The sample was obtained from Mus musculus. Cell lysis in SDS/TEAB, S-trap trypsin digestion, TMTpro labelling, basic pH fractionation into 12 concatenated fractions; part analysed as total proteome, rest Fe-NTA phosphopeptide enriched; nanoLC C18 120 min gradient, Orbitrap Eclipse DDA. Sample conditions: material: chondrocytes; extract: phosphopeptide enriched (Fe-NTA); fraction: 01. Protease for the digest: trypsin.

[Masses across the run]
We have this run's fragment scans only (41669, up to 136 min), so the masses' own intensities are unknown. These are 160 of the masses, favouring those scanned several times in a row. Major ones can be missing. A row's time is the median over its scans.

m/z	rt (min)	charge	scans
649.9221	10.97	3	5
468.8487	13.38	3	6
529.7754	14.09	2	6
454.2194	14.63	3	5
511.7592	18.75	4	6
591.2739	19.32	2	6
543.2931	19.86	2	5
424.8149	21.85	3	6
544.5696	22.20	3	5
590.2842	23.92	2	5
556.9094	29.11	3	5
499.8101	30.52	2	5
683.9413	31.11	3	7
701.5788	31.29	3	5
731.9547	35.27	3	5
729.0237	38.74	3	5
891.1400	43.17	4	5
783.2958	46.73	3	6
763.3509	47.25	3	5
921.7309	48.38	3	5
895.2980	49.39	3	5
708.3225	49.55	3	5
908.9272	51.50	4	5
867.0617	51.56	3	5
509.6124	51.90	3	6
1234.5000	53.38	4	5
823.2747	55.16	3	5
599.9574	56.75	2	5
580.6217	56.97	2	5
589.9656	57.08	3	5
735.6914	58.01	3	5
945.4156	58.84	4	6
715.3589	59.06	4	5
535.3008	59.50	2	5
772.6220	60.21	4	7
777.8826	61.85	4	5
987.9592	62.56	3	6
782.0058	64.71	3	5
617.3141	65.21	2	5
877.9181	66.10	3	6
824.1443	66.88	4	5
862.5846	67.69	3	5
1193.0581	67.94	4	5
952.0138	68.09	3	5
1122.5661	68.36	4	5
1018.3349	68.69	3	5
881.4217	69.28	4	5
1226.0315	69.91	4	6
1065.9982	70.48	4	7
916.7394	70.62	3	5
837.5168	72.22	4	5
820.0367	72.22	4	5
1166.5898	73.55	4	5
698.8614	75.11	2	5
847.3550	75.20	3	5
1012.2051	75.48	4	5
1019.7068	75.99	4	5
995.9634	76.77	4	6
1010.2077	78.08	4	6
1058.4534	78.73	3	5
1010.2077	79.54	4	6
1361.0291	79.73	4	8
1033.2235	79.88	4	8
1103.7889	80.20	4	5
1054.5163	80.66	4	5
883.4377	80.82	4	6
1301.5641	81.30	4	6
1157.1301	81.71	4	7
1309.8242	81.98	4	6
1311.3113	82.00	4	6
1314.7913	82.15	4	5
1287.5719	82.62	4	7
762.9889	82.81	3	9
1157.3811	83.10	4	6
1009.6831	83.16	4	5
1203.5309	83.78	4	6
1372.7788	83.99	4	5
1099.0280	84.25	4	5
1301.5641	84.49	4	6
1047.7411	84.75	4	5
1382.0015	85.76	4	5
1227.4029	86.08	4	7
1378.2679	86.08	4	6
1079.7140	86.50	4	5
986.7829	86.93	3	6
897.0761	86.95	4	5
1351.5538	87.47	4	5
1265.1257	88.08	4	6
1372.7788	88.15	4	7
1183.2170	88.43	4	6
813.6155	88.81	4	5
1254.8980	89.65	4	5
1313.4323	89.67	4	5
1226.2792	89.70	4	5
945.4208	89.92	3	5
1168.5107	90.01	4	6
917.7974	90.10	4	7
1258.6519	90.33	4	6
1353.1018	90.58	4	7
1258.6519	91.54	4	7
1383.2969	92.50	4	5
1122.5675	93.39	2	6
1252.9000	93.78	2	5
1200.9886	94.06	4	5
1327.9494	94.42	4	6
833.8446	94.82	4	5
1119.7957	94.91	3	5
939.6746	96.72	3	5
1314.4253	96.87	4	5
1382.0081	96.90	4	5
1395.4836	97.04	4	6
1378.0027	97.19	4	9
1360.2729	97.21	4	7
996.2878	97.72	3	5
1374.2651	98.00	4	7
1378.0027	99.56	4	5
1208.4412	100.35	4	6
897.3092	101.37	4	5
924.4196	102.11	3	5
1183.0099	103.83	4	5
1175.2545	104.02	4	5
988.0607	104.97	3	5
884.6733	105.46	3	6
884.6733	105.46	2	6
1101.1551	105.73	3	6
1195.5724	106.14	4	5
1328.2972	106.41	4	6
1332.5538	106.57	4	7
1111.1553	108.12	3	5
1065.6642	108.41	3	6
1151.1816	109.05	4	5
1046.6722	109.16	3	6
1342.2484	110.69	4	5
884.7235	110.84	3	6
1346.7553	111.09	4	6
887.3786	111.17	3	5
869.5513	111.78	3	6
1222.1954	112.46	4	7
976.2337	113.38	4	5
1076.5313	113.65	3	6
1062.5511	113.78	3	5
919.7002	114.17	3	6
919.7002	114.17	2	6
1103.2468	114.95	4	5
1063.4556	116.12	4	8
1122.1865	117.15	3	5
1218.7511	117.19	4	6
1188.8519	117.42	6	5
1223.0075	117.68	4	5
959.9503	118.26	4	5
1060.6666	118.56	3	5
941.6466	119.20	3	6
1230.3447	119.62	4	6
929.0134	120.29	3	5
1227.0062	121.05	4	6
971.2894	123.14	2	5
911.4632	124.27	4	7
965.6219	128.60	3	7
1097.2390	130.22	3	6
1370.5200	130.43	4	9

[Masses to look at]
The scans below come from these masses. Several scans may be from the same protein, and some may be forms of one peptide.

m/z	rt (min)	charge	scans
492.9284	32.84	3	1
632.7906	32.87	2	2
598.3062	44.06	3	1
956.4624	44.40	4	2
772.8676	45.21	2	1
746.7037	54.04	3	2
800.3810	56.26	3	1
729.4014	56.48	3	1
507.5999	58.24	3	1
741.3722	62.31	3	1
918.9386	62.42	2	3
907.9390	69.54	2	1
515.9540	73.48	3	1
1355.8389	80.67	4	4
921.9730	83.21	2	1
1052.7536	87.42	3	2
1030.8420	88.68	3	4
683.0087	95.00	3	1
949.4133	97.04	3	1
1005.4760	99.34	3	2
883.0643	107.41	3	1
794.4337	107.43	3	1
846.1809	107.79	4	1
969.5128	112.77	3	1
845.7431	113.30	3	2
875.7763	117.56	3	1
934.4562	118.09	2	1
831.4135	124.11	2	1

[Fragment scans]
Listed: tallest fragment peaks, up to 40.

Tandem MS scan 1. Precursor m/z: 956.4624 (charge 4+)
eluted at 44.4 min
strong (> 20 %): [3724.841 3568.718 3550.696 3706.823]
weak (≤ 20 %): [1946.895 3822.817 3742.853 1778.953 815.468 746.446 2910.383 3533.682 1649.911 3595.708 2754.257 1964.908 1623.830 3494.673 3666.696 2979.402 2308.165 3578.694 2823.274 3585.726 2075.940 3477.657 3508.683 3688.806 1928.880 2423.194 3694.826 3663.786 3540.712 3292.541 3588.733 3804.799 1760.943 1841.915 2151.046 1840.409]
Ions assigned: [(1649.91, "y13"), (1778.95, "y14 +E"), (2308.17, "y18"), (2423.19, "y19 +D"), (2910.38, "y24"), (746.45, "b4"), (1760.94, "y14-H2O"), (2979.40, "y25-H3PO4"), (815.47, "b5-H3PO4"), (1946.90, "b15-H3PO4"), (2075.94, "b16-H3PO4"), (3822.82, "prec")]
Candidate peptides:
- [TMTpro]-GLRDS[Phospho]PSSSEDREEDEPSSRPVTSQTASK[TMTpro] - 55%
- none of these - 45%
Source protein: Torsin-1A-interacting protein 1 (Tor1aip1, Q921T2), if the peptide is right

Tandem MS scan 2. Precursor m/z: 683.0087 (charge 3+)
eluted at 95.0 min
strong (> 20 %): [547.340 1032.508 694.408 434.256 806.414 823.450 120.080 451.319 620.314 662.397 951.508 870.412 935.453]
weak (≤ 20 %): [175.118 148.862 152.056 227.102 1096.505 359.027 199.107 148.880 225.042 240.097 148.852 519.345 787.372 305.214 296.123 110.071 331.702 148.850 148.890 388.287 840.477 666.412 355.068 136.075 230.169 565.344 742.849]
Ions assigned: [(175.12, "y1 +R"), (870.41, "y7"), (1096.51, "y9 +PE"), (434.26, "b1 +[TMTpro]-E"), (547.34, "b2 +I"), (694.41, "b3 +F"), (823.45, "b4 +E"), (951.51, "b5 +Q"), (620.31, "y5-CH4SO"), (806.41, "y7-CH4SO"), (935.45, "y8-CH4SO"), (1032.51, "y9-CH4SO"), (519.35, "a2"), (666.41, "a3"), (199.11, "int(PE-CO)"), (227.10, "int(PE)"), (120.08, "imm. F"), (305.21, "tag ion")]
Candidate peptides:
- [TMTpro]-EIFEQPESVFNTM[Oxidation]R - 99%
Source protein: Glutamine--fructose-6-phosphate aminotransferase [isomerizing] 2 (Gfpt2, Q9Z2Z9)

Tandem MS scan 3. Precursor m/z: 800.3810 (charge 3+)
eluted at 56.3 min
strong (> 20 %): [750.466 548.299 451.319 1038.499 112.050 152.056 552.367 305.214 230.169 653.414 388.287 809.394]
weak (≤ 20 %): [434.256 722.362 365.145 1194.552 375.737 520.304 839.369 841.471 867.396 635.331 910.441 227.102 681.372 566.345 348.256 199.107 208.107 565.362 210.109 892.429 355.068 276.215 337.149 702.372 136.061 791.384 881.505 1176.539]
Ions assigned: [(451.32, "y1 +K[TMTpro]"), (552.37, "y2 +T"), (653.41, "y3 +T"), (750.47, "y4 +P"), (375.74, "y4^2"), (881.51, "y5 +M"), (635.33, "b3 +[TMTpro]-SEN"), (722.36, "b4 +S"), (809.39, "b5 +S"), (910.44, "b6 +T"), (1038.50, "b7 +Q"), (791.38, "b5-H2O"), (892.43, "b6-H2O"), (1194.55, "b9-H3PO4"), (199.11, "int(PT)"), (227.10, "int(PE)"), (305.21, "tag ion")]
Candidate peptides:
- [TMTpro]-SENSSTQSS[Phospho]PEMPTTK[TMTpro] - 85%
- [TMTpro]-SENSSTQS[Phospho]SPEMPTTK[TMTpro] - 10%
The site of the modification is ambiguous.
Source protein: Rap1 GTPase-activating protein (Rap1gap, A2ALS7)

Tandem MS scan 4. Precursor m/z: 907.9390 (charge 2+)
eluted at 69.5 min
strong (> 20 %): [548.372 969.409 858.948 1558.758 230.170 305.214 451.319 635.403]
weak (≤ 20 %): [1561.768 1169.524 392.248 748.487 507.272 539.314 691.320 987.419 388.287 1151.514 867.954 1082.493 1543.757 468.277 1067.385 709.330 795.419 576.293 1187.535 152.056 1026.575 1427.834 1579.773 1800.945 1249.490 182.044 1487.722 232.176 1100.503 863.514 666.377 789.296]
Ions assigned: [(451.32, "y1 +K[TMTpro]"), (548.37, "y2 +P"), (635.40, "y3 +S"), (748.49, "y4 +L"), (863.51, "y5 +D"), (1026.58, "y6 +Y"), (392.25, "b1 +[TMTpro]-S"), (507.27, "b2 +D"), (789.30, "b4 +S[Phospho]D"), (1067.39, "b6 +YD"), (576.29, "b3-H3PO4"), (691.32, "b4-H3PO4"), (969.41, "b6-H3PO4"), (1082.49, "b7-H3PO4"), (1169.52, "b8-H3PO4"), (1249.49, "b8-H2O"), (858.95, "prec-H3PO4^2"), (305.21, "tag ion")]
Candidate peptides:
- [TMTpro]-SDS[Phospho]DYDLSPK[TMTpro] - 99%
Source protein: Isoform 9 of 3',5'-cyclic-AMP phosphodiesterase 4D (Pde4d, Q01063-2) (or a close relative)

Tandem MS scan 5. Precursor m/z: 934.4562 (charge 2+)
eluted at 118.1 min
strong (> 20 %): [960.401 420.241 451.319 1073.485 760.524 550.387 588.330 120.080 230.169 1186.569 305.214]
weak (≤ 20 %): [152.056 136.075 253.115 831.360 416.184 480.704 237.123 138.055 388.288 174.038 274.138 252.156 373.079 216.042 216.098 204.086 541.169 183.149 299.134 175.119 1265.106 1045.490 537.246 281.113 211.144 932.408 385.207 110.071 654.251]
Ions assigned: [(253.12, "y2 +YA"), (420.24, "b1 +[TMTpro]-D"), (588.33, "b3 +PA"), (831.36, "b4 +Y[Phospho]"), (960.40, "b5 +E"), (1073.49, "b6 +L"), (1186.57, "b7 +L"), (932.41, "a5"), (1045.49, "a6"), (216.10, "int(TGG)"), (373.08, "int(Y[Phospho]E)"), (541.17, "int(PAY[Phospho]E)"), (654.25, "int(PAY[Phospho]EL)"), (136.08, "imm. Y"), (216.04, "imm. Y(ph)"), (305.21, "tag ion")]
Candidate peptides:
- [TMTpro]-DPAY[Phospho]ELLITGGTYA - 99%
Source protein: Tetraspanin-3 (Tspan3, Q9QY33)

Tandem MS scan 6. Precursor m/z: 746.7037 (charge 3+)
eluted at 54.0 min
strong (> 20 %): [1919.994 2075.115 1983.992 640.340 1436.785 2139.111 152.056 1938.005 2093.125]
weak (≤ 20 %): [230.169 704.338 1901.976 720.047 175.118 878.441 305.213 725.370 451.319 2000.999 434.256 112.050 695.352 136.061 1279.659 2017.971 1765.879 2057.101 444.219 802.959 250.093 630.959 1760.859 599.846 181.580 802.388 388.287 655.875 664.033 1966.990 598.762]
Ions assigned: [(175.12, "y1 +R"), (704.34, "y6"), (434.26, "b1 +[TMTpro]-E"), (878.44, "b5"), (655.88, "b6^2 +K[TMTpro]"), (444.22, "y4-CH4SO"), (640.34, "y6-CH4SO"), (1436.79, "b8-H3PO4"), (725.37, "prec-CH4SO^3"), (305.21, "tag ion")]
Candidate peptides:
- [TMTpro]-ELSEDK[TMTpro]GS[Phospho]PVGM[Oxidation]ER - 90%
Source protein: Isoform 2 of Histone acetyltransferase KAT6B (Kat6b, Q8BRB7-2) (or a close relative)

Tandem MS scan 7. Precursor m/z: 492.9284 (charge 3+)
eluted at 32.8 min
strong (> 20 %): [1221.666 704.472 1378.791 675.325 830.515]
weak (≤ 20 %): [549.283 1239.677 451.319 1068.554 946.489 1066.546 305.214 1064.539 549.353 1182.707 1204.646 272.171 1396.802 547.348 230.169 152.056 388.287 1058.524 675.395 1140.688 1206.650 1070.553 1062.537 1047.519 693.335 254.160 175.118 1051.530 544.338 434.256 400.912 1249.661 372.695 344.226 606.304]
Ions assigned: [(451.32, "y1 +K[TMTpro]"), (704.47, "y3 +PR"), (434.26, "b1 +[TMTpro]-E"), (549.28, "b2 +D"), (606.30, "b3 +G"), (344.23, "y3-NH3^2"), (830.52, "y5-H3PO4"), (675.33, "b4-H3PO4"), (305.21, "tag ion")]
Candidate peptides:
- [TMTpro]-EDGS[Phospho]PRK[TMTpro] - 99%
Source protein: USP6 N-terminal-like protein (Usp6nl, Q80XC3)

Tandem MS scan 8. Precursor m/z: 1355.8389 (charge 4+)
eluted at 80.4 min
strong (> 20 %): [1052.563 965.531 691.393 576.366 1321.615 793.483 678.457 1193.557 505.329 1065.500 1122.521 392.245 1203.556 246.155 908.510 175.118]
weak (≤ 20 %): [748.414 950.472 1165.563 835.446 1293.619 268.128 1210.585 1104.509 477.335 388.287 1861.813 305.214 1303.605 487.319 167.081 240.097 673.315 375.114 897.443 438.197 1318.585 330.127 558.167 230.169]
Ions assigned: [(678.46, "y3 +VQK[TMTpro]"), (392.25, "b1 +[TMTpro]-S"), (505.33, "b2 +L"), (576.37, "b3 +A"), (487.32, "b2-H2O"), (477.34, "a2"), (305.21, "tag ion")]
Candidate peptides:
- [TMTpro]-SLATLGGK[TMTpro]IISSNIVSGTTTK[TMTpro]ITTIPMTSK[TMTpro]PNVIVVQK[TMTpro] isolated at M+1 - 45%
- [TMTpro]-SLATLGGK[TMTpro]IISSNIVSGTTTK[TMTpro]ITTIPMTSK[TMTpro]PN[Deamidated]VIVVQK[TMTpro] - 5%
- [TMTpro]-SLATLGGK[TMTpro]IISSN[Deamidated]IVSGTTTK[TMTpro]ITTIPMTSK[TMTpro]PNVIVVQK[TMTpro] - 5%
- none of these - 45%
Deamidation and a 13C precursor both add about 1 Da.
Source protein: BRCA2-interacting transcriptional repressor EMSY (Emsy, Q8BMB0), if the peptide is right

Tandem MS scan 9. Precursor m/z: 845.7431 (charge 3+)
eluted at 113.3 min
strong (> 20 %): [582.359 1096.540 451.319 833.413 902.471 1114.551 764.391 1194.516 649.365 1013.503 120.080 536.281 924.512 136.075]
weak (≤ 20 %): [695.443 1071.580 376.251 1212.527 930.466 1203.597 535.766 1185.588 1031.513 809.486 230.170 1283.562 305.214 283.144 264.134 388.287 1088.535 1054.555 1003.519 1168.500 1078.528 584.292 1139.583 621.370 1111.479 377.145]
Ions assigned: [(451.32, "y1 +K[TMTpro]"), (582.36, "y2 +M"), (695.44, "y3 +L"), (809.49, "y4 +N"), (924.51, "y5 +D"), (1071.58, "y6 +F"), (376.25, "b1 +[TMTpro]-A"), (536.28, "b2 +C[Carbamidomethyl]"), (649.37, "b3 +L"), (764.39, "b4 +D"), (1054.56, "y6-NH3"), (833.41, "b5-H3PO4"), (930.47, "b6-H3PO4"), (1031.51, "b7-H3PO4"), (1111.48, "b7-H2O"), (1212.53, "b8-H2O"), (1203.60, "b9-H3PO4"), (1283.56, "b9-H2O"), (621.37, "a3"), (377.15, "int(FDN)"), (120.08, "imm. F"), (136.08, "imm. Y"), (305.21, "tag ion")]
Candidate peptides:
- [TMTpro]-AC[Carbamidomethyl]LDS[Phospho]PTTAYFDNLMK[TMTpro] - 99%
Source protein: Beta-gamma crystallin domain containing 3 (Crybg3, A0A338P6N4)

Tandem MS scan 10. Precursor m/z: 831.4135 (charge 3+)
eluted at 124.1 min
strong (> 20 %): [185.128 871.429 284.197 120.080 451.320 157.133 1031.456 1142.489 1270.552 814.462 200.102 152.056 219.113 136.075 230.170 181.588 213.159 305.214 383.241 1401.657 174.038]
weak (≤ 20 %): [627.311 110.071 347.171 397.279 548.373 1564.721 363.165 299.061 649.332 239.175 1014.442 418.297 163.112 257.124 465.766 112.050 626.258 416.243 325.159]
Ions assigned: -
Candidate peptides: no peptide assigned

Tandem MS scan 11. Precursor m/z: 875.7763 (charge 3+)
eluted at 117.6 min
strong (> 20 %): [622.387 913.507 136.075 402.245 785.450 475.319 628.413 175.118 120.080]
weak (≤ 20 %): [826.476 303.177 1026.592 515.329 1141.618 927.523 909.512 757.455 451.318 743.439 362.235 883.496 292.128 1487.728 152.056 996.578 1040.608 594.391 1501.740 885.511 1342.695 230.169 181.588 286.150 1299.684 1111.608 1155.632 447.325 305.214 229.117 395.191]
Ions assigned: [(175.12, "y1 +R"), (303.18, "y2 +Q"), (402.25, "y3 +V"), (515.33, "y4 +I"), (628.41, "y5 +L"), (743.44, "y6 +D"), (362.24, "b1 +[TMTpro]-G"), (475.32, "b2 +I"), (622.39, "b3 +F"), (785.45, "b4 +Y"), (913.51, "b5 +Q"), (1026.59, "b6 +I"), (1141.62, "b7 +D"), (1487.73, "b11"), (286.15, "y2-NH3"), (826.48, "y7-H3PO4"), (927.52, "y8-H3PO4"), (1040.61, "y9-H3PO4"), (1155.63, "y10-H3PO4"), (1299.68, "y12-H3PO4"), (1501.74, "y14-H3PO4"), (447.33, "a2"), (594.39, "a3"), (757.46, "a4"), (885.51, "a5"), (229.12, "int(ID)"), (292.13, "int(YQ)"), (120.08, "imm. F"), (136.08, "imm. Y"), (305.21, "tag ion")]
Candidate peptides:
- [TMTpro]-GIFYQIDSGSDLTT[Phospho]DLIVQR - 95%
Source protein: Ethanolamine-phosphate cytidylyltransferase (Pcyt2, Q922E4)

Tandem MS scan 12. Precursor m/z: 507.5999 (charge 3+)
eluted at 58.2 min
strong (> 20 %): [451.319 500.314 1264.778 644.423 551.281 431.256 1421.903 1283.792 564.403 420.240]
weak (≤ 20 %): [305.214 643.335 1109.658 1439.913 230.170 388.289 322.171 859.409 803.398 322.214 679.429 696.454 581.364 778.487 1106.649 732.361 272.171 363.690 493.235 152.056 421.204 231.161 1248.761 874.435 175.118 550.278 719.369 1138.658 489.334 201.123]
Ions assigned: [(451.32, "y1 +K[TMTpro]"), (564.40, "y2 +I"), (679.43, "y3 +D"), (431.26, "b2-H3PO4"), (643.34, "b4-H3PO4"), (859.41, "b6-H3PO4"), (305.21, "tag ion")]
Candidate peptides:
- [TMTpro]-GS[Phospho]PDTDIK[TMTpro] - 99%
Source protein: Isoform 2 of Histone acetyltransferase KAT6B (Kat6b, Q8BRB7-2) (or a close relative)

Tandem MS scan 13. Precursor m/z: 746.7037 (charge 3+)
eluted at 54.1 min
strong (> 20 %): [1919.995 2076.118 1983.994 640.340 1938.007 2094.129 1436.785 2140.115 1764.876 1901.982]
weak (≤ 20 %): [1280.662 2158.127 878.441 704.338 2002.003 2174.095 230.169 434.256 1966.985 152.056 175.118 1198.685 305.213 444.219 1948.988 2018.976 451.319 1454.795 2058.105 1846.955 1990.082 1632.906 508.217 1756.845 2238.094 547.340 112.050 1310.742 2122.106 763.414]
The same precursor as scan 6 and at about the same time. Recurring here: that scan's b1, b5, y1 and y6.
Ions assigned: [(175.12, "y1 +R"), (508.22, "y4 +GM[Oxidation]E"), (704.34, "y6 +PV"), (434.26, "b1 +[TMTpro]-E"), (547.34, "b2 +L"), (763.41, "b4 +SE"), (878.44, "b5 +D"), (1310.74, "b6 +K[TMTpro]"), (444.22, "y4-CH4SO"), (640.34, "y6-CH4SO"), (1436.79, "b8-H3PO4"), (1632.91, "b10-H3PO4"), (2238.09, "prec"), (305.21, "tag ion")]
Candidate peptides:
- [TMTpro]-ELSEDK[TMTpro]GS[Phospho]PVGM[Oxidation]ER - 99%
Source protein: Isoform 2 of Histone acetyltransferase KAT6B (Kat6b, Q8BRB7-2) (or a close relative)

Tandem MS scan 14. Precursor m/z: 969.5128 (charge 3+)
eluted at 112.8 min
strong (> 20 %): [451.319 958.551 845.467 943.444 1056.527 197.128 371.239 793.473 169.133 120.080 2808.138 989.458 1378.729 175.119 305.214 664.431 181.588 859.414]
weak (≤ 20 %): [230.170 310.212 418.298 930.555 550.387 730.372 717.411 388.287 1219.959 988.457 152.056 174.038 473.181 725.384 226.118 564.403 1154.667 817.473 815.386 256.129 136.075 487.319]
Ions assigned: [(451.32, "y1 +K[TMTpro]"), (550.39, "y2 +V"), (664.43, "y3 +N"), (793.47, "y4 +E"), (1378.73, "y9"), (418.30, "b1 +[TMTpro]-L"), (815.39, "b4 +S[Phospho]TE"), (943.44, "b5 +Q"), (1056.53, "b6 +I"), (487.32, "b2-H3PO4"), (717.41, "b4-H3PO4"), (845.47, "b5-H3PO4"), (958.55, "b6-H3PO4"), (1154.67, "b8-H3PO4"), (169.13, "int(PV-CO)"), (197.13, "int(PV)"), (310.21, "int(IPV)"), (473.18, "int(PTC[Carbamidomethyl]N)"), (136.08, "imm. Y"), (305.21, "tag ion")]
Candidate peptides:
- [TMTpro]-LS[Phospho]TEQIPVLYPTC[Carbamidomethyl]NIENVK[TMTpro] - 80%
- [TMTpro]-LST[Phospho]EQIPVLYPTC[Carbamidomethyl]NIENVK[TMTpro] - 20%
The site of the modification is ambiguous.
Source protein: Glutamine--fructose-6-phosphate aminotransferase [isomerizing] 2 (Gfpt2, Q9Z2Z9)

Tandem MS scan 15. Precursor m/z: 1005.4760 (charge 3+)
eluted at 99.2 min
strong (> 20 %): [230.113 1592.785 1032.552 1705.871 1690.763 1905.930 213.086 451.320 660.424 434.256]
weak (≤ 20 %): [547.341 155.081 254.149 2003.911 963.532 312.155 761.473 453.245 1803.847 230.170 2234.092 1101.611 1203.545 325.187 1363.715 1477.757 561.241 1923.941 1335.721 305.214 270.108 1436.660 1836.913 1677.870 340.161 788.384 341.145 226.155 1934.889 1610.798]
Ions assigned: [(230.11, "y2 +PN"), (434.26, "b1 +[TMTpro]-E"), (547.34, "b2 +L"), (660.42, "b3 +L"), (761.47, "b4 +T"), (963.53, "b6 +SD"), (1690.76, "b12"), (1803.85, "b13 +I"), (1934.89, "b14 +M"), (213.09, "y2-NH3"), (340.16, "y3-H2O"), (341.15, "y3-NH3"), (1032.55, "b7-H3PO4"), (1363.72, "b10-H3PO4"), (1477.76, "b11-H3PO4"), (1592.79, "b12-H3PO4"), (1705.87, "b13-H3PO4"), (1836.91, "b14-H3PO4"), (1923.94, "b15-H3PO4"), (2003.91, "b15-H2O"), (155.08, "int(PG)"), (254.15, "int(PGV)"), (270.11, "int(DPG)"), (312.16, "int(PVD)"), (325.19, "int(PGVA)"), (453.25, "int(PGVAQ)"), (561.24, "int(PPHND)"), (305.21, "tag ion")]
Candidate peptides:
- [TMTpro]-ELLTSDS[Phospho]PPHNDIMSPVDPGVAQPN - 98%
Source protein: Forkhead box protein O1 (Foxo1, Q9R1E0)

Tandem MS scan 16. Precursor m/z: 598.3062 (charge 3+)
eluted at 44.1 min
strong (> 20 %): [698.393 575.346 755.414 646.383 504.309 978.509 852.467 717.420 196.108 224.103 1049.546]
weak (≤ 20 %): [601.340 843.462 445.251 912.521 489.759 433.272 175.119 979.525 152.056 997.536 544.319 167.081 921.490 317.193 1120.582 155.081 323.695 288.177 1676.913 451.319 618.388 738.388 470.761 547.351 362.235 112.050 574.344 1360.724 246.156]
Ions assigned: [(175.12, "y1 +R"), (246.16, "y2 +A"), (317.19, "y3 +A"), (445.25, "y4 +Q"), (544.32, "y5 +V"), (601.34, "y6 +G"), (698.39, "y7 +P"), (755.41, "y8 +G"), (852.47, "y9 +P"), (362.24, "b1 +[TMTpro]-G"), (433.27, "b2 +A"), (504.31, "b3 +A"), (575.35, "b4 +A"), (646.38, "b5 +A"), (717.42, "b6 +A"), (738.39, "y8-NH3"), (921.49, "y10-H3PO4"), (978.51, "y11-H3PO4"), (489.76, "y11-H3PO4^2"), (1049.55, "y12-H3PO4"), (1120.58, "y13-H3PO4"), (843.46, "b8-H3PO4"), (997.54, "b10-H3PO4"), (547.35, "a4"), (618.39, "a5"), (155.08, "int(PG)")]
Candidate peptides:
- [TMTpro]-GAAAAAGS[Phospho]PGPGVQAAR - 99%
Source protein: Forkhead box protein D2 (Foxd2, O35392)

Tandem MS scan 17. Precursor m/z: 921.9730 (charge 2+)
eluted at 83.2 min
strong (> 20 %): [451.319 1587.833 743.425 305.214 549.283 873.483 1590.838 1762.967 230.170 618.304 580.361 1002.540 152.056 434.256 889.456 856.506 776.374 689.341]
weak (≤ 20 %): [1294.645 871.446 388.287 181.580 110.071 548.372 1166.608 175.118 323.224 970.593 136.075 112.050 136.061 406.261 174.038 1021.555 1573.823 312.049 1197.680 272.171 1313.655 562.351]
Ions assigned: [(451.32, "y1 +K[TMTpro]"), (580.36, "y2 +E"), (743.43, "y3 +Y"), (856.51, "y4 +L"), (434.26, "b1 +[TMTpro]-E"), (549.28, "b2 +D"), (562.35, "y2-H2O"), (618.30, "b3-H2O"), (689.34, "b4-H2O"), (776.37, "b5-H3PO4"), (889.46, "b6-H3PO4"), (1002.54, "b7-H3PO4"), (406.26, "a1"), (136.08, "imm. Y"), (305.21, "tag ion")]
Candidate peptides:
- [TMTpro]-EDSAS[Phospho]LLYEK[TMTpro] - 55%
- [TMTpro]-EDS[Phospho]ASLLYEK[TMTpro] - 40%
The site of the modification is ambiguous.
Source protein: Microtubule-associated serine/threonine-protein kinase 4 (Mast4, Q811L6)

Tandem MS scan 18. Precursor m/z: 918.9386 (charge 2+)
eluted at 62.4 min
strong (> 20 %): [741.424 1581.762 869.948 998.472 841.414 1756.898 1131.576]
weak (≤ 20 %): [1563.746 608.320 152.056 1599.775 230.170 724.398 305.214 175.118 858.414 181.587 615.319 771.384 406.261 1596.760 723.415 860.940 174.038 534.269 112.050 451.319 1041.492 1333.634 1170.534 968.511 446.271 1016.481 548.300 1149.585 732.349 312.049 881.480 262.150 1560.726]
Ions assigned: [(175.12, "y1 +R"), (262.15, "y2 +S"), (446.27, "y4 +LA"), (741.42, "y7 +PPT"), (406.26, "b1 +[TMTpro]-T"), (608.32, "b3 +SD"), (771.38, "b4 +Y"), (858.41, "b5 +S"), (723.42, "y7-H2O"), (724.40, "y7-NH3"), (881.48, "y9-H3PO4"), (968.51, "y10-H3PO4"), (1131.58, "y11-H3PO4"), (1333.63, "y13-H3PO4"), (998.47, "b7-H3PO4"), (869.95, "prec-H3PO4^2"), (305.21, "tag ion")]
Candidate peptides:
- [TMTpro]-TSDYSAS[Phospho]PPTLASR - 98%
Source protein: Beta-gamma crystallin domain containing 3 (Crybg3, A0A338P6N4)

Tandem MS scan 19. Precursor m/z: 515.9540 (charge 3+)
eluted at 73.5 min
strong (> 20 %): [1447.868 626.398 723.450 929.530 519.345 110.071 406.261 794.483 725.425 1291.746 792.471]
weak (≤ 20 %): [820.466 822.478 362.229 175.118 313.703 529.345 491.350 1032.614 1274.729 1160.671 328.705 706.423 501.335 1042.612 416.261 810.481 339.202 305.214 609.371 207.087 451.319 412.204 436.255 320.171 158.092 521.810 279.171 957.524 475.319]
Ions assigned: [(175.12, "y1 +R"), (416.26, "y3 +QL"), (529.35, "y4 +L"), (626.40, "y5 +P"), (313.70, "y5^2"), (723.45, "y6 +P"), (362.23, "y6^2"), (406.26, "b1 +[TMTpro]-T"), (519.35, "b2 +L"), (328.71, "b3^2 +H"), (412.20, "b4^2 +S[Phospho]"), (158.09, "y1-NH3"), (609.37, "y5-NH3"), (706.42, "y6-NH3"), (792.47, "y7-H3PO4"), (929.53, "y8-H3PO4"), (1042.61, "y9-H3PO4"), (521.81, "y9-H3PO4^2"), (501.34, "b2-H2O"), (725.43, "b4-H3PO4"), (822.48, "b5-H3PO4"), (1032.61, "b7-H3PO4"), (1160.67, "b8-H3PO4"), (491.35, "a2"), (339.20, "int(PLQ)"), (436.26, "int(PPLQ)"), (110.07, "imm. H"), (305.21, "tag ion")]
Candidate peptides:
- [TMTpro]-TLHS[Phospho]PPLQLR - 99%
Source protein: Inositol hexakisphosphate and diphosphoinositol-pentakisphosphate kinase 1 (Ppip5k1, A2ARP1)

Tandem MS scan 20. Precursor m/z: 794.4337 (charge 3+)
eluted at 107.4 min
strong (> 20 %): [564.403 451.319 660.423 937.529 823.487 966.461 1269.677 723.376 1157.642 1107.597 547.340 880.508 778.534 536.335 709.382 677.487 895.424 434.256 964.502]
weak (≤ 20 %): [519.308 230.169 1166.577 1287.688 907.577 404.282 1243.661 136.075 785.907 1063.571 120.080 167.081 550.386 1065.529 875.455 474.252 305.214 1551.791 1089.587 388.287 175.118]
Ions assigned: [(451.32, "y1 +K[TMTpro]"), (564.40, "y2 +L"), (677.49, "y3 +I"), (778.53, "y4 +T"), (907.58, "y5 +E"), (434.26, "b1 +[TMTpro]-E"), (547.34, "b2 +L"), (660.42, "b3 +L"), (823.49, "b4 +Y"), (880.51, "b5 +G"), (937.53, "b6 +G"), (1107.60, "b8-H3PO4"), (136.08, "imm. Y"), (305.21, "tag ion")]
Candidate peptides:
- [TMTpro]-ELLYGGTS[Phospho]PTAETILK[TMTpro] - 85%
- [TMTpro]-ELLYGGTSPT[Phospho]AETILK[TMTpro] - 5%
- [TMTpro]-ELLYGGT[Phospho]SPTAETILK[TMTpro] - 5%
The site of the modification is ambiguous.
Source protein: Double-stranded RNA-binding protein Staufen homolog 1 (Stau1, Q9Z108)

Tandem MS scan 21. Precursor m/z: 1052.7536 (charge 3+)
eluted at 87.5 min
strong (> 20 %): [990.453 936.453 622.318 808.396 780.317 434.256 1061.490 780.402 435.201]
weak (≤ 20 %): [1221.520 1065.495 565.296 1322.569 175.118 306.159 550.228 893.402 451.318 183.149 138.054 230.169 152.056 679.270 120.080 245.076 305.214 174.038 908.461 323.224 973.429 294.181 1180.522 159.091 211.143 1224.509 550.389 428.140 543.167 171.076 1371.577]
Ions assigned: [(175.12, "y1 +R"), (306.16, "y2 +M"), (435.20, "y3 +E"), (550.23, "y4 +D"), (679.27, "y5 +E"), (780.32, "y6 +T"), (893.40, "y7 +L"), (990.45, "y8 +P"), (1061.49, "y9 +A"), (1221.52, "y10 +C[Carbamidomethyl]"), (1322.57, "y11 +T"), (434.26, "b1 +[TMTpro]-E"), (565.30, "b2 +M"), (622.32, "b3 +G"), (808.40, "b4 +W"), (936.45, "b5 +Q"), (1065.50, "b6 +E"), (1180.52, "b7 +D"), (973.43, "y8-NH3"), (780.40, "a4"), (908.46, "a5"), (183.15, "int(PL-CO)"), (211.14, "int(PL)"), (245.08, "int(ED)"), (159.09, "imm. W"), (305.21, "tag ion")]
Candidate peptides:
- [TMTpro]-EMGWQEDS[Phospho]ENDETC[Carbamidomethyl]APLTEDEMR - 98%
Source protein: Vasculin (Gpbp1, Q6NXH3)

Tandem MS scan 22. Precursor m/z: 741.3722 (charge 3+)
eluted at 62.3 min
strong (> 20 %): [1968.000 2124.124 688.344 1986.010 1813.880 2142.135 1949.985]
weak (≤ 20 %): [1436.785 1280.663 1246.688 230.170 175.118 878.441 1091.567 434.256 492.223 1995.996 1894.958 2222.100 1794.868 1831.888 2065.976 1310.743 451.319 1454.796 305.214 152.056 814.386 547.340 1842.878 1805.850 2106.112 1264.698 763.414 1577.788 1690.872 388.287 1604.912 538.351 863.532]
Relative to scan 6, the neutral mass is about 15.99 Da lighter. Recurring here: scan 6's b1, b5 and y1. Moved by the same mass: that scan's y6 to 688.34.
Ions assigned: [(175.12, "y1 +R"), (492.22, "y4 +GME"), (688.34, "y6 +PV"), (434.26, "b1 +[TMTpro]-E"), (547.34, "b2 +L"), (763.41, "b4 +SE"), (878.44, "b5 +D"), (1310.74, "b6 +K[TMTpro]"), (814.39, "y8-H3PO4"), (1246.69, "y9-H3PO4"), (1577.79, "y12-H3PO4"), (1690.87, "y13-H3PO4"), (1436.79, "b8-H3PO4"), (2222.10, "prec"), (305.21, "tag ion")]
Candidate peptides:
- [TMTpro]-ELSEDK[TMTpro]GS[Phospho]PVGMER - 99%
Source protein: Isoform 2 of Histone acetyltransferase KAT6B (Kat6b, Q8BRB7-2) (or a close relative)

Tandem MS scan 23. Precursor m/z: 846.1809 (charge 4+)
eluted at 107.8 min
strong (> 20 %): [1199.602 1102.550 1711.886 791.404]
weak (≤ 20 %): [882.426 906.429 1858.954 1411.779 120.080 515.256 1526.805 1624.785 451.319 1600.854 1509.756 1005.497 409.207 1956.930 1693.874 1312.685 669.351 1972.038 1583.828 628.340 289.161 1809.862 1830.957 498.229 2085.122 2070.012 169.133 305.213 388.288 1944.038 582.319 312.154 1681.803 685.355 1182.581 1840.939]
Ions assigned: [(289.16, "y2 +NR"), (515.26, "y4 +PE"), (628.34, "y5 +L"), (791.40, "y6 +Y"), (906.43, "y7 +D"), (1005.50, "y8 +V"), (1102.55, "y9 +P"), (1199.60, "y10 +P"), (1312.69, "y11 +L"), (582.32, "b3 +[TMTpro]-GYG"), (669.35, "b4 +S"), (1509.76, "b9"), (1624.79, "b10 +N[Deamidated]"), (1681.80, "b11 +G"), (1809.86, "b12 +Q"), (1956.93, "b13 +F"), (2070.01, "b14 +I"), (498.23, "y4-NH3"), (1182.58, "y10-NH3"), (882.43, "b7-H3PO4"), (1411.78, "b9-H3PO4"), (1526.81, "b10-H3PO4"), (1583.83, "b11-H3PO4"), (1711.89, "b12-H3PO4"), (1858.95, "b13-H3PO4"), (1972.04, "b14-H3PO4"), (2085.12, "b15-H3PO4"), (312.15, "int(PVD)"), (409.21, "int(PPVD)"), (685.36, "int(PPVDYL)"), (120.08, "imm. F"), (305.21, "tag ion")]
Candidate peptides:
- [TMTpro]-GYGSSGS[Phospho]PK[TMTpro]N[Deamidated]GQFILPPVDYLPENR - 90%
Source protein: USP6 N-terminal-like protein (Usp6nl, Q80XC3)

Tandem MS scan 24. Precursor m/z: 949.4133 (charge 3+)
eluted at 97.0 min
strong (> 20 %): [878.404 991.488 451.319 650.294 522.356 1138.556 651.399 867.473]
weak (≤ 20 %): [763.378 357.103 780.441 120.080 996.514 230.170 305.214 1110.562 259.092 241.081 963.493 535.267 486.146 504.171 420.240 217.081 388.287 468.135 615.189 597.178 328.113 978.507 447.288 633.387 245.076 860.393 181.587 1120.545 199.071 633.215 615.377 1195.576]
Ions assigned: [(451.32, "y1 +K[TMTpro]"), (522.36, "y2 +A"), (651.40, "y3 +E"), (780.44, "y4 +E"), (867.47, "y5 +S"), (996.51, "y6 +E"), (420.24, "b1 +[TMTpro]-D"), (535.27, "b2 +D"), (650.29, "b3 +D"), (763.38, "b4 +I"), (878.40, "b5 +D"), (991.49, "b6 +L"), (1138.56, "b7 +F"), (1195.58, "b8 +G"), (633.39, "y3-H2O"), (978.51, "y6-H2O"), (860.39, "b5-H2O"), (1120.55, "b7-H2O"), (963.49, "a6"), (1110.56, "a7"), (199.07, "int(ES-H2O)"), (217.08, "int(ES)"), (241.08, "int(EE-H2O)"), (245.08, "int(DE)"), (259.09, "int(EE)"), (120.08, "imm. F"), (305.21, "tag ion")]
Candidate peptides:
- [TMTpro]-DDDIDLFGS[Phospho]DDEEESEEAK[TMTpro] - 99%
Source protein: Elongation factor 1-beta (Eef1b, O70251)

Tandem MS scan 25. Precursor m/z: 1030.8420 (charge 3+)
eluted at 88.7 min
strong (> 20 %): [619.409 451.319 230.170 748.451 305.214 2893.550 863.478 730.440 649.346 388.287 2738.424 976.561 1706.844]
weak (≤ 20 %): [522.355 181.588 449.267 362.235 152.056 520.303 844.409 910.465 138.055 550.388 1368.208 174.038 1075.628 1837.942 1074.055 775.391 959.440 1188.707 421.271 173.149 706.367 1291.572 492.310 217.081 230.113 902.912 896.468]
Ions assigned: [(451.32, "y1 +K[TMTpro]"), (522.36, "y2 +A"), (619.41, "y3 +P"), (748.45, "y4 +E"), (863.48, "y5 +D"), (976.56, "y6 +I"), (1075.63, "y7 +V"), (1188.71, "y8 +L"), (362.24, "b1 +[TMTpro]-G"), (449.27, "b2 +S"), (520.30, "b3 +A"), (649.35, "b4 +E"), (706.37, "b5 +G"), (730.44, "y4-H2O"), (775.39, "b6-H3PO4"), (902.91, "b12-H3PO4^2"), (421.27, "a2"), (492.31, "a3"), (305.21, "tag ion")]
Candidate peptides:
- [TMTpro]-GSAEGS[Phospho]S[Phospho]DEEGK[TMTpro]LVIDEPAK[TMTpro] - 99%
Source protein: Hepatoma-derived growth factor (Hdgf, P51859)

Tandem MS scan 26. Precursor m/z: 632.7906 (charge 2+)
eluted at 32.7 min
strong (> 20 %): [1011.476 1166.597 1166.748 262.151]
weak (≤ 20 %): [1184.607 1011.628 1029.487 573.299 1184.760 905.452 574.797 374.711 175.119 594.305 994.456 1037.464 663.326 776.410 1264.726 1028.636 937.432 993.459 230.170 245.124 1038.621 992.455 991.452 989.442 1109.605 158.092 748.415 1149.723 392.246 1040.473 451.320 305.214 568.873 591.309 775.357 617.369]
Ions assigned: [(175.12, "y1 +R"), (262.15, "y2 +S"), (392.25, "b1 +[TMTpro]-S"), (594.31, "b3 +SD"), (158.09, "y1-NH3"), (245.12, "y2-NH3"), (573.30, "y5-H3PO4"), (775.36, "y7-H3PO4"), (663.33, "b4-H3PO4"), (776.41, "b5-H3PO4"), (905.45, "b6-H3PO4"), (305.21, "tag ion")]
Candidate peptides:
- [TMTpro]-SSDS[Phospho]LESR - 95%
Source protein: Torsin-1A-interacting protein 1 (Tor1aip1, Q921T2)

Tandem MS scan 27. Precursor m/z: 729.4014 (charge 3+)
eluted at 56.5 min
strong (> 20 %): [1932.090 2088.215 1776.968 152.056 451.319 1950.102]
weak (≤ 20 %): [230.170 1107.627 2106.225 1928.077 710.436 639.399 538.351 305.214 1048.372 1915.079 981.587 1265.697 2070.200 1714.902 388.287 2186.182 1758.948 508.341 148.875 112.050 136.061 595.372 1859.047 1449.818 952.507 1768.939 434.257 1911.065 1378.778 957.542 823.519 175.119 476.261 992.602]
Ions assigned: [(451.32, "y1 +K[TMTpro]"), (538.35, "y2 +S"), (639.40, "y3 +T"), (710.44, "y4 +A"), (823.52, "y5 +L"), (981.59, "y7 +GT"), (992.60, "b4-H3PO4"), (1107.63, "b5-H3PO4"), (1265.70, "b7-H3PO4"), (1378.78, "b8-H3PO4"), (1449.82, "b9-H3PO4"), (2186.18, "prec"), (305.21, "tag ion")]
Candidate peptides:
- [TMTpro]-K[TMTpro]EGS[Phospho]DGTLATSK[TMTpro] - 95%
Source protein: Signal recognition particle receptor subunit alpha (Srpra, Q9DBG7)

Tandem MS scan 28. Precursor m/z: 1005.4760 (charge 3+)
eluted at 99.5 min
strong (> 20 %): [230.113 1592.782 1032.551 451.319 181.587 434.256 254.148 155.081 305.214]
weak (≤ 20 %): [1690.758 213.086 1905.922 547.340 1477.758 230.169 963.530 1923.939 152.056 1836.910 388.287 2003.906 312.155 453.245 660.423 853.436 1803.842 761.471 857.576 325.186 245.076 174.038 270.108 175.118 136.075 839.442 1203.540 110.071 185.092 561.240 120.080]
The same precursor as scan 15 and at about the same time. Shared peaks include scan 15's b1, b2, b3, b4, b6, b12, b13 and y2.
Ions assigned: [(230.11, "y2 +PN"), (434.26, "b1 +[TMTpro]-E"), (547.34, "b2 +L"), (660.42, "b3 +L"), (761.47, "b4 +T"), (963.53, "b6 +SD"), (1690.76, "b12"), (1803.84, "b13 +I"), (213.09, "y2-NH3"), (1032.55, "b7-H3PO4"), (1477.76, "b11-H3PO4"), (1592.78, "b12-H3PO4"), (853.44, "b13-H3PO4^2"), (1836.91, "b14-H3PO4"), (1923.94, "b15-H3PO4"), (2003.91, "b15-H2O"), (155.08, "int(PG)"), (185.09, "int(SP)"), (254.15, "int(PGV)"), (270.11, "int(DPG)"), (312.16, "int(PVD)"), (325.19, "int(PGVA)"), (453.25, "int(PGVAQ)"), (561.24, "int(PPHND)"), (110.07, "imm. H"), (305.21, "tag ion")]
Candidate peptides:
- [TMTpro]-ELLTSDS[Phospho]PPHNDIMSPVDPGVAQPN - 98%
Source protein: Forkhead box protein O1 (Foxo1, Q9R1E0)

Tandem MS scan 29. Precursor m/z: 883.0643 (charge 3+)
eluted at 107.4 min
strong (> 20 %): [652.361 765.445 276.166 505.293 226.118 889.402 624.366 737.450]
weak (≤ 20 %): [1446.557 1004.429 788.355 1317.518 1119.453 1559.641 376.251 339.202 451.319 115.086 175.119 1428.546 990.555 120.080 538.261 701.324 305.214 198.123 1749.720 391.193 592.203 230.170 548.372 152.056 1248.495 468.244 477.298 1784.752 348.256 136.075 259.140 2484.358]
Ions assigned: [(175.12, "y1 +R"), (276.17, "y2 +T"), (391.19, "y3 +D"), (538.26, "y4 +F"), (701.32, "y5 +Y"), (788.36, "y6 +S"), (889.40, "y7 +T"), (1004.43, "y8 +D"), (1119.45, "y9 +D"), (1248.50, "y10 +E"), (376.25, "b1 +[TMTpro]-A"), (505.29, "b2 +E"), (652.36, "b3 +F"), (765.45, "b4 +I"), (990.56, "b6 +PQ"), (259.14, "y2-NH3"), (1317.52, "y11-H3PO4"), (1446.56, "y12-H3PO4"), (1559.64, "y13-H3PO4"), (1784.75, "y15-H3PO4"), (348.26, "a1"), (477.30, "a2"), (624.37, "a3"), (737.45, "a4"), (198.12, "int(PQ-CO)"), (226.12, "int(PQ)"), (339.20, "int(IPQ)"), (468.24, "int(PQLE)"), (120.08, "imm. F"), (136.08, "imm. Y"), (305.21, "tag ion")]
Candidate peptides:
- [TMTpro]-AEFIPQLES[Phospho]EDDTSYFDTR - 99%
Source protein: Microtubule-associated serine/threonine-protein kinase 4 (Mast4, Q811L6) (or a close relative)

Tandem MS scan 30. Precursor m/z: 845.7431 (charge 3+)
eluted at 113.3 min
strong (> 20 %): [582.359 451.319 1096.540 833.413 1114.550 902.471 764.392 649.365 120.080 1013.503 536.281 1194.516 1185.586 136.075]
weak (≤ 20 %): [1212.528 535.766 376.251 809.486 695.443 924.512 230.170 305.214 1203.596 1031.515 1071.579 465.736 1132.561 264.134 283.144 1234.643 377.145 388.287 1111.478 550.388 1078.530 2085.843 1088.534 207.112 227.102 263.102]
The same precursor as scan 9 and at about the same time. Shared peaks include scan 9's b3, b4, y1, y2, y3, y4, y5 and y6.
Ions assigned: [(451.32, "y1 +K[TMTpro]"), (582.36, "y2 +M"), (695.44, "y3 +L"), (809.49, "y4 +N"), (924.51, "y5 +D"), (1071.58, "y6 +F"), (1234.64, "y7 +Y"), (376.25, "b1 +[TMTpro]-A"), (536.28, "b2 +C[Carbamidomethyl]"), (649.37, "b3 +L"), (764.39, "b4 +D"), (833.41, "b5-H3PO4"), (1031.52, "b7-H3PO4"), (1111.48, "b7-H2O"), (1132.56, "b8-H3PO4"), (1212.53, "b8-H2O"), (1203.60, "b9-H3PO4"), (263.10, "int(FD)"), (377.15, "int(FDN)"), (120.08, "imm. F"), (136.08, "imm. Y"), (305.21, "tag ion")]
Candidate peptides:
- [TMTpro]-AC[Carbamidomethyl]LDS[Phospho]PTTAYFDNLMK[TMTpro] - 99%
Source protein: Beta-gamma crystallin domain containing 3 (Crybg3, A0A338P6N4)

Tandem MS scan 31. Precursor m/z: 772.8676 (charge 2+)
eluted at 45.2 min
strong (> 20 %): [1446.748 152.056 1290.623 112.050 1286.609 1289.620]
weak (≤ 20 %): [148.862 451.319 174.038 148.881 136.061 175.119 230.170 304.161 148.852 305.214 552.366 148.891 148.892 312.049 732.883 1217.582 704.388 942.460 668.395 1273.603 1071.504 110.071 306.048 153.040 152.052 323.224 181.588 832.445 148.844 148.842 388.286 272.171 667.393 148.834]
Ions assigned: [(175.12, "y1 +R"), (304.16, "y2 +E"), (704.39, "b5"), (832.45, "b6 +Q"), (942.46, "y9-H3PO4"), (1071.50, "y10-H3PO4"), (305.21, "tag ion")]
Candidate peptides:
- [TMTpro]-AEGAAQLS[Phospho]EER - 90%
Source protein: Bcl-2-like protein 13 (Bcl2l13, P59017)

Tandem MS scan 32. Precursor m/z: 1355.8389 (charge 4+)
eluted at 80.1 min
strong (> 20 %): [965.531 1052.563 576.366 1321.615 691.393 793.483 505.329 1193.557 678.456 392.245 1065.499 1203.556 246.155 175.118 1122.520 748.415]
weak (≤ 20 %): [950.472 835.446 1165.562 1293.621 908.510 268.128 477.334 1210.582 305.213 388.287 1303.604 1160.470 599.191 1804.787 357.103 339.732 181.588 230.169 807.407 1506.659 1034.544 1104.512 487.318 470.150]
Ions assigned: [(392.25, "b1 +[TMTpro]-S"), (505.33, "b2 +L"), (576.37, "b3 +A"), (487.32, "b2-H2O"), (477.33, "a2"), (305.21, "tag ion")]
Candidate peptides:
- [TMTpro]-SLATLGGK[TMTpro]IISSNIVSGTTTK[TMTpro]ITTIPMTSK[TMTpro]PNVIVVQK[TMTpro] isolated at M+1 - 45%
- [TMTpro]-SLATLGGK[TMTpro]IISSNIVSGTTTK[TMTpro]ITTIPMTSK[TMTpro]PN[Deamidated]VIVVQK[TMTpro] - 5%
- [TMTpro]-SLATLGGK[TMTpro]IISSN[Deamidated]IVSGTTTK[TMTpro]ITTIPMTSK[TMTpro]PNVIVVQK[TMTpro] - 5%
- none of these - 45%
Deamidation and a 13C precursor both add about 1 Da.
Source protein: BRCA2-interacting transcriptional repressor EMSY (Emsy, Q8BMB0), if the peptide is right

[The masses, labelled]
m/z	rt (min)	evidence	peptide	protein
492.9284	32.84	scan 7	[TMTpro]-EDGS[Phospho]PRK[TMTpro]	Usp6nl
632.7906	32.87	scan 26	[TMTpro]-SSDS[Phospho]LESR	Tor1aip1
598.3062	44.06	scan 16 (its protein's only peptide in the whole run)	[TMTpro]-GAAAAAGS[Phospho]PGPGVQAAR	Foxd2 (rests on one peptide)
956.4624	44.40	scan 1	[TMTpro]-GLRDS[Phospho]PSSSEDREEDEPSSRPVTSQTASK[TMTpro] (uncertain)	Tor1aip1, if the peptide is right
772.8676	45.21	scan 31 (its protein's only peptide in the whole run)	[TMTpro]-AEGAAQLS[Phospho]EER	Bcl2l13 (rests on one peptide)
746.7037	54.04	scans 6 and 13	[TMTpro]-ELSEDK[TMTpro]GS[Phospho]PVGM[Oxidation]ER	Kat6b (or a close relative)
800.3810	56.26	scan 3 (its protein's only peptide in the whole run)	[TMTpro]-SENSSTQSS[Phospho]PEMPTTK[TMTpro] (site uncertain)	Rap1gap (rests on one peptide)
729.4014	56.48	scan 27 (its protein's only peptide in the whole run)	[TMTpro]-K[TMTpro]EGS[Phospho]DGTLATSK[TMTpro]	Srpra (rests on one peptide)
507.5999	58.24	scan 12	[TMTpro]-GS[Phospho]PDTDIK[TMTpro]	Kat6b (or a close relative)
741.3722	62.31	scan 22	[TMTpro]-ELSEDK[TMTpro]GS[Phospho]PVGMER	Kat6b (or a close relative)
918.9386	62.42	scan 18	[TMTpro]-TSDYSAS[Phospho]PPTLASR	Crybg3
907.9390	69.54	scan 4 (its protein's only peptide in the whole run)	[TMTpro]-SDS[Phospho]DYDLSPK[TMTpro]	Pde4d (or a close relative) (rests on one peptide)
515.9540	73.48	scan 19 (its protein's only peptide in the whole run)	[TMTpro]-TLHS[Phospho]PPLQLR	Ppip5k1 (rests on one peptide)
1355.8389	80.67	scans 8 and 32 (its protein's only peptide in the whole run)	[TMTpro]-SLATLGGK[TMTpro]IISSNIVSGTTTK[TMTpro]ITTIPMTSK[TMTpro]PNVIVVQK[TMTpro] isolated at M+1 (only a guess)	Emsy, if the peptide is right (rests on one peptide)
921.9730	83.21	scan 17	[TMTpro]-EDSAS[Phospho]LLYEK[TMTpro] (site uncertain)	Mast4
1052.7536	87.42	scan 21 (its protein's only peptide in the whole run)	[TMTpro]-EMGWQEDS[Phospho]ENDETC[Carbamidomethyl]APLTEDEMR	Gpbp1 (rests on one peptide)
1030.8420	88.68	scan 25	[TMTpro]-GSAEGS[Phospho]S[Phospho]DEEGK[TMTpro]LVIDEPAK[TMTpro]	Hdgf
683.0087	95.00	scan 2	[TMTpro]-EIFEQPESVFNTM[Oxidation]R	Gfpt2
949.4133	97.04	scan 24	[TMTpro]-DDDIDLFGS[Phospho]DDEEESEEAK[TMTpro]	Eef1b
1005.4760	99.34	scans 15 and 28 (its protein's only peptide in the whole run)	[TMTpro]-ELLTSDS[Phospho]PPHNDIMSPVDPGVAQPN	Foxo1 (rests on one peptide)
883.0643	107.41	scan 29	[TMTpro]-AEFIPQLES[Phospho]EDDTSYFDTR	Mast4 (or a close relative)
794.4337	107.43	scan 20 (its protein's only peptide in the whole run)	[TMTpro]-ELLYGGTS[Phospho]PTAETILK[TMTpro] (site uncertain)	Stau1 (rests on one peptide)
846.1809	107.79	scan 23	[TMTpro]-GYGSSGS[Phospho]PK[TMTpro]N[Deamidated]GQFILPPVDYLPENR	Usp6nl
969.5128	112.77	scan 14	[TMTpro]-LS[Phospho]TEQIPVLYPTC[Carbamidomethyl]NIENVK[TMTpro] (site uncertain)	Gfpt2
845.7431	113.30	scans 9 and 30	[TMTpro]-AC[Carbamidomethyl]LDS[Phospho]PTTAYFDNLMK[TMTpro]	Crybg3
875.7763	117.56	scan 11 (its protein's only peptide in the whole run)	[TMTpro]-GIFYQIDSGSDLTT[Phospho]DLIVQR	Pcyt2 (rests on one peptide)
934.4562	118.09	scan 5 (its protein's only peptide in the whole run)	[TMTpro]-DPAY[Phospho]ELLITGGTYA	Tspan3 (rests on one peptide)
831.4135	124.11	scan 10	unassigned	-

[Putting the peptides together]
- Scans 2 and 14: 2 peptides of Glutamine--fructose-6-phosphate aminotransferase [isomerizing] 2 (Gfpt2, Q9Z2Z9). These scans cover residues 214-232 and 329-342 of its 682 residues.
- Scans 6, 12, 13 and 22: 2 peptides of Isoform 2 of Histone acetyltransferase KAT6B (Kat6b, Q8BRB7-2). These scans cover residues 371-378 and 989-1002 of its 1763 residues. Each could also come from a close relative.
- Scans 7 and 23: 2 peptides of USP6 N-terminal-like protein (Usp6nl, Q80XC3). These scans cover residues 402-408 and 698-722 of its 819 residues.
- Scans 9, 18 and 30: 2 peptides of Beta-gamma crystallin domain containing 3 (Crybg3, A0A338P6N4). These scans cover residues 643-656 and 1119-1134 of its 2952 residues.
- Scans 17 and 29: 2 peptides of Microtubule-associated serine/threonine-protein kinase 4 (Mast4, Q811L6). These scans cover residues 854-872 and 2051-2060 of its 2618 residues. 1 of the peptides could also come from a close relative.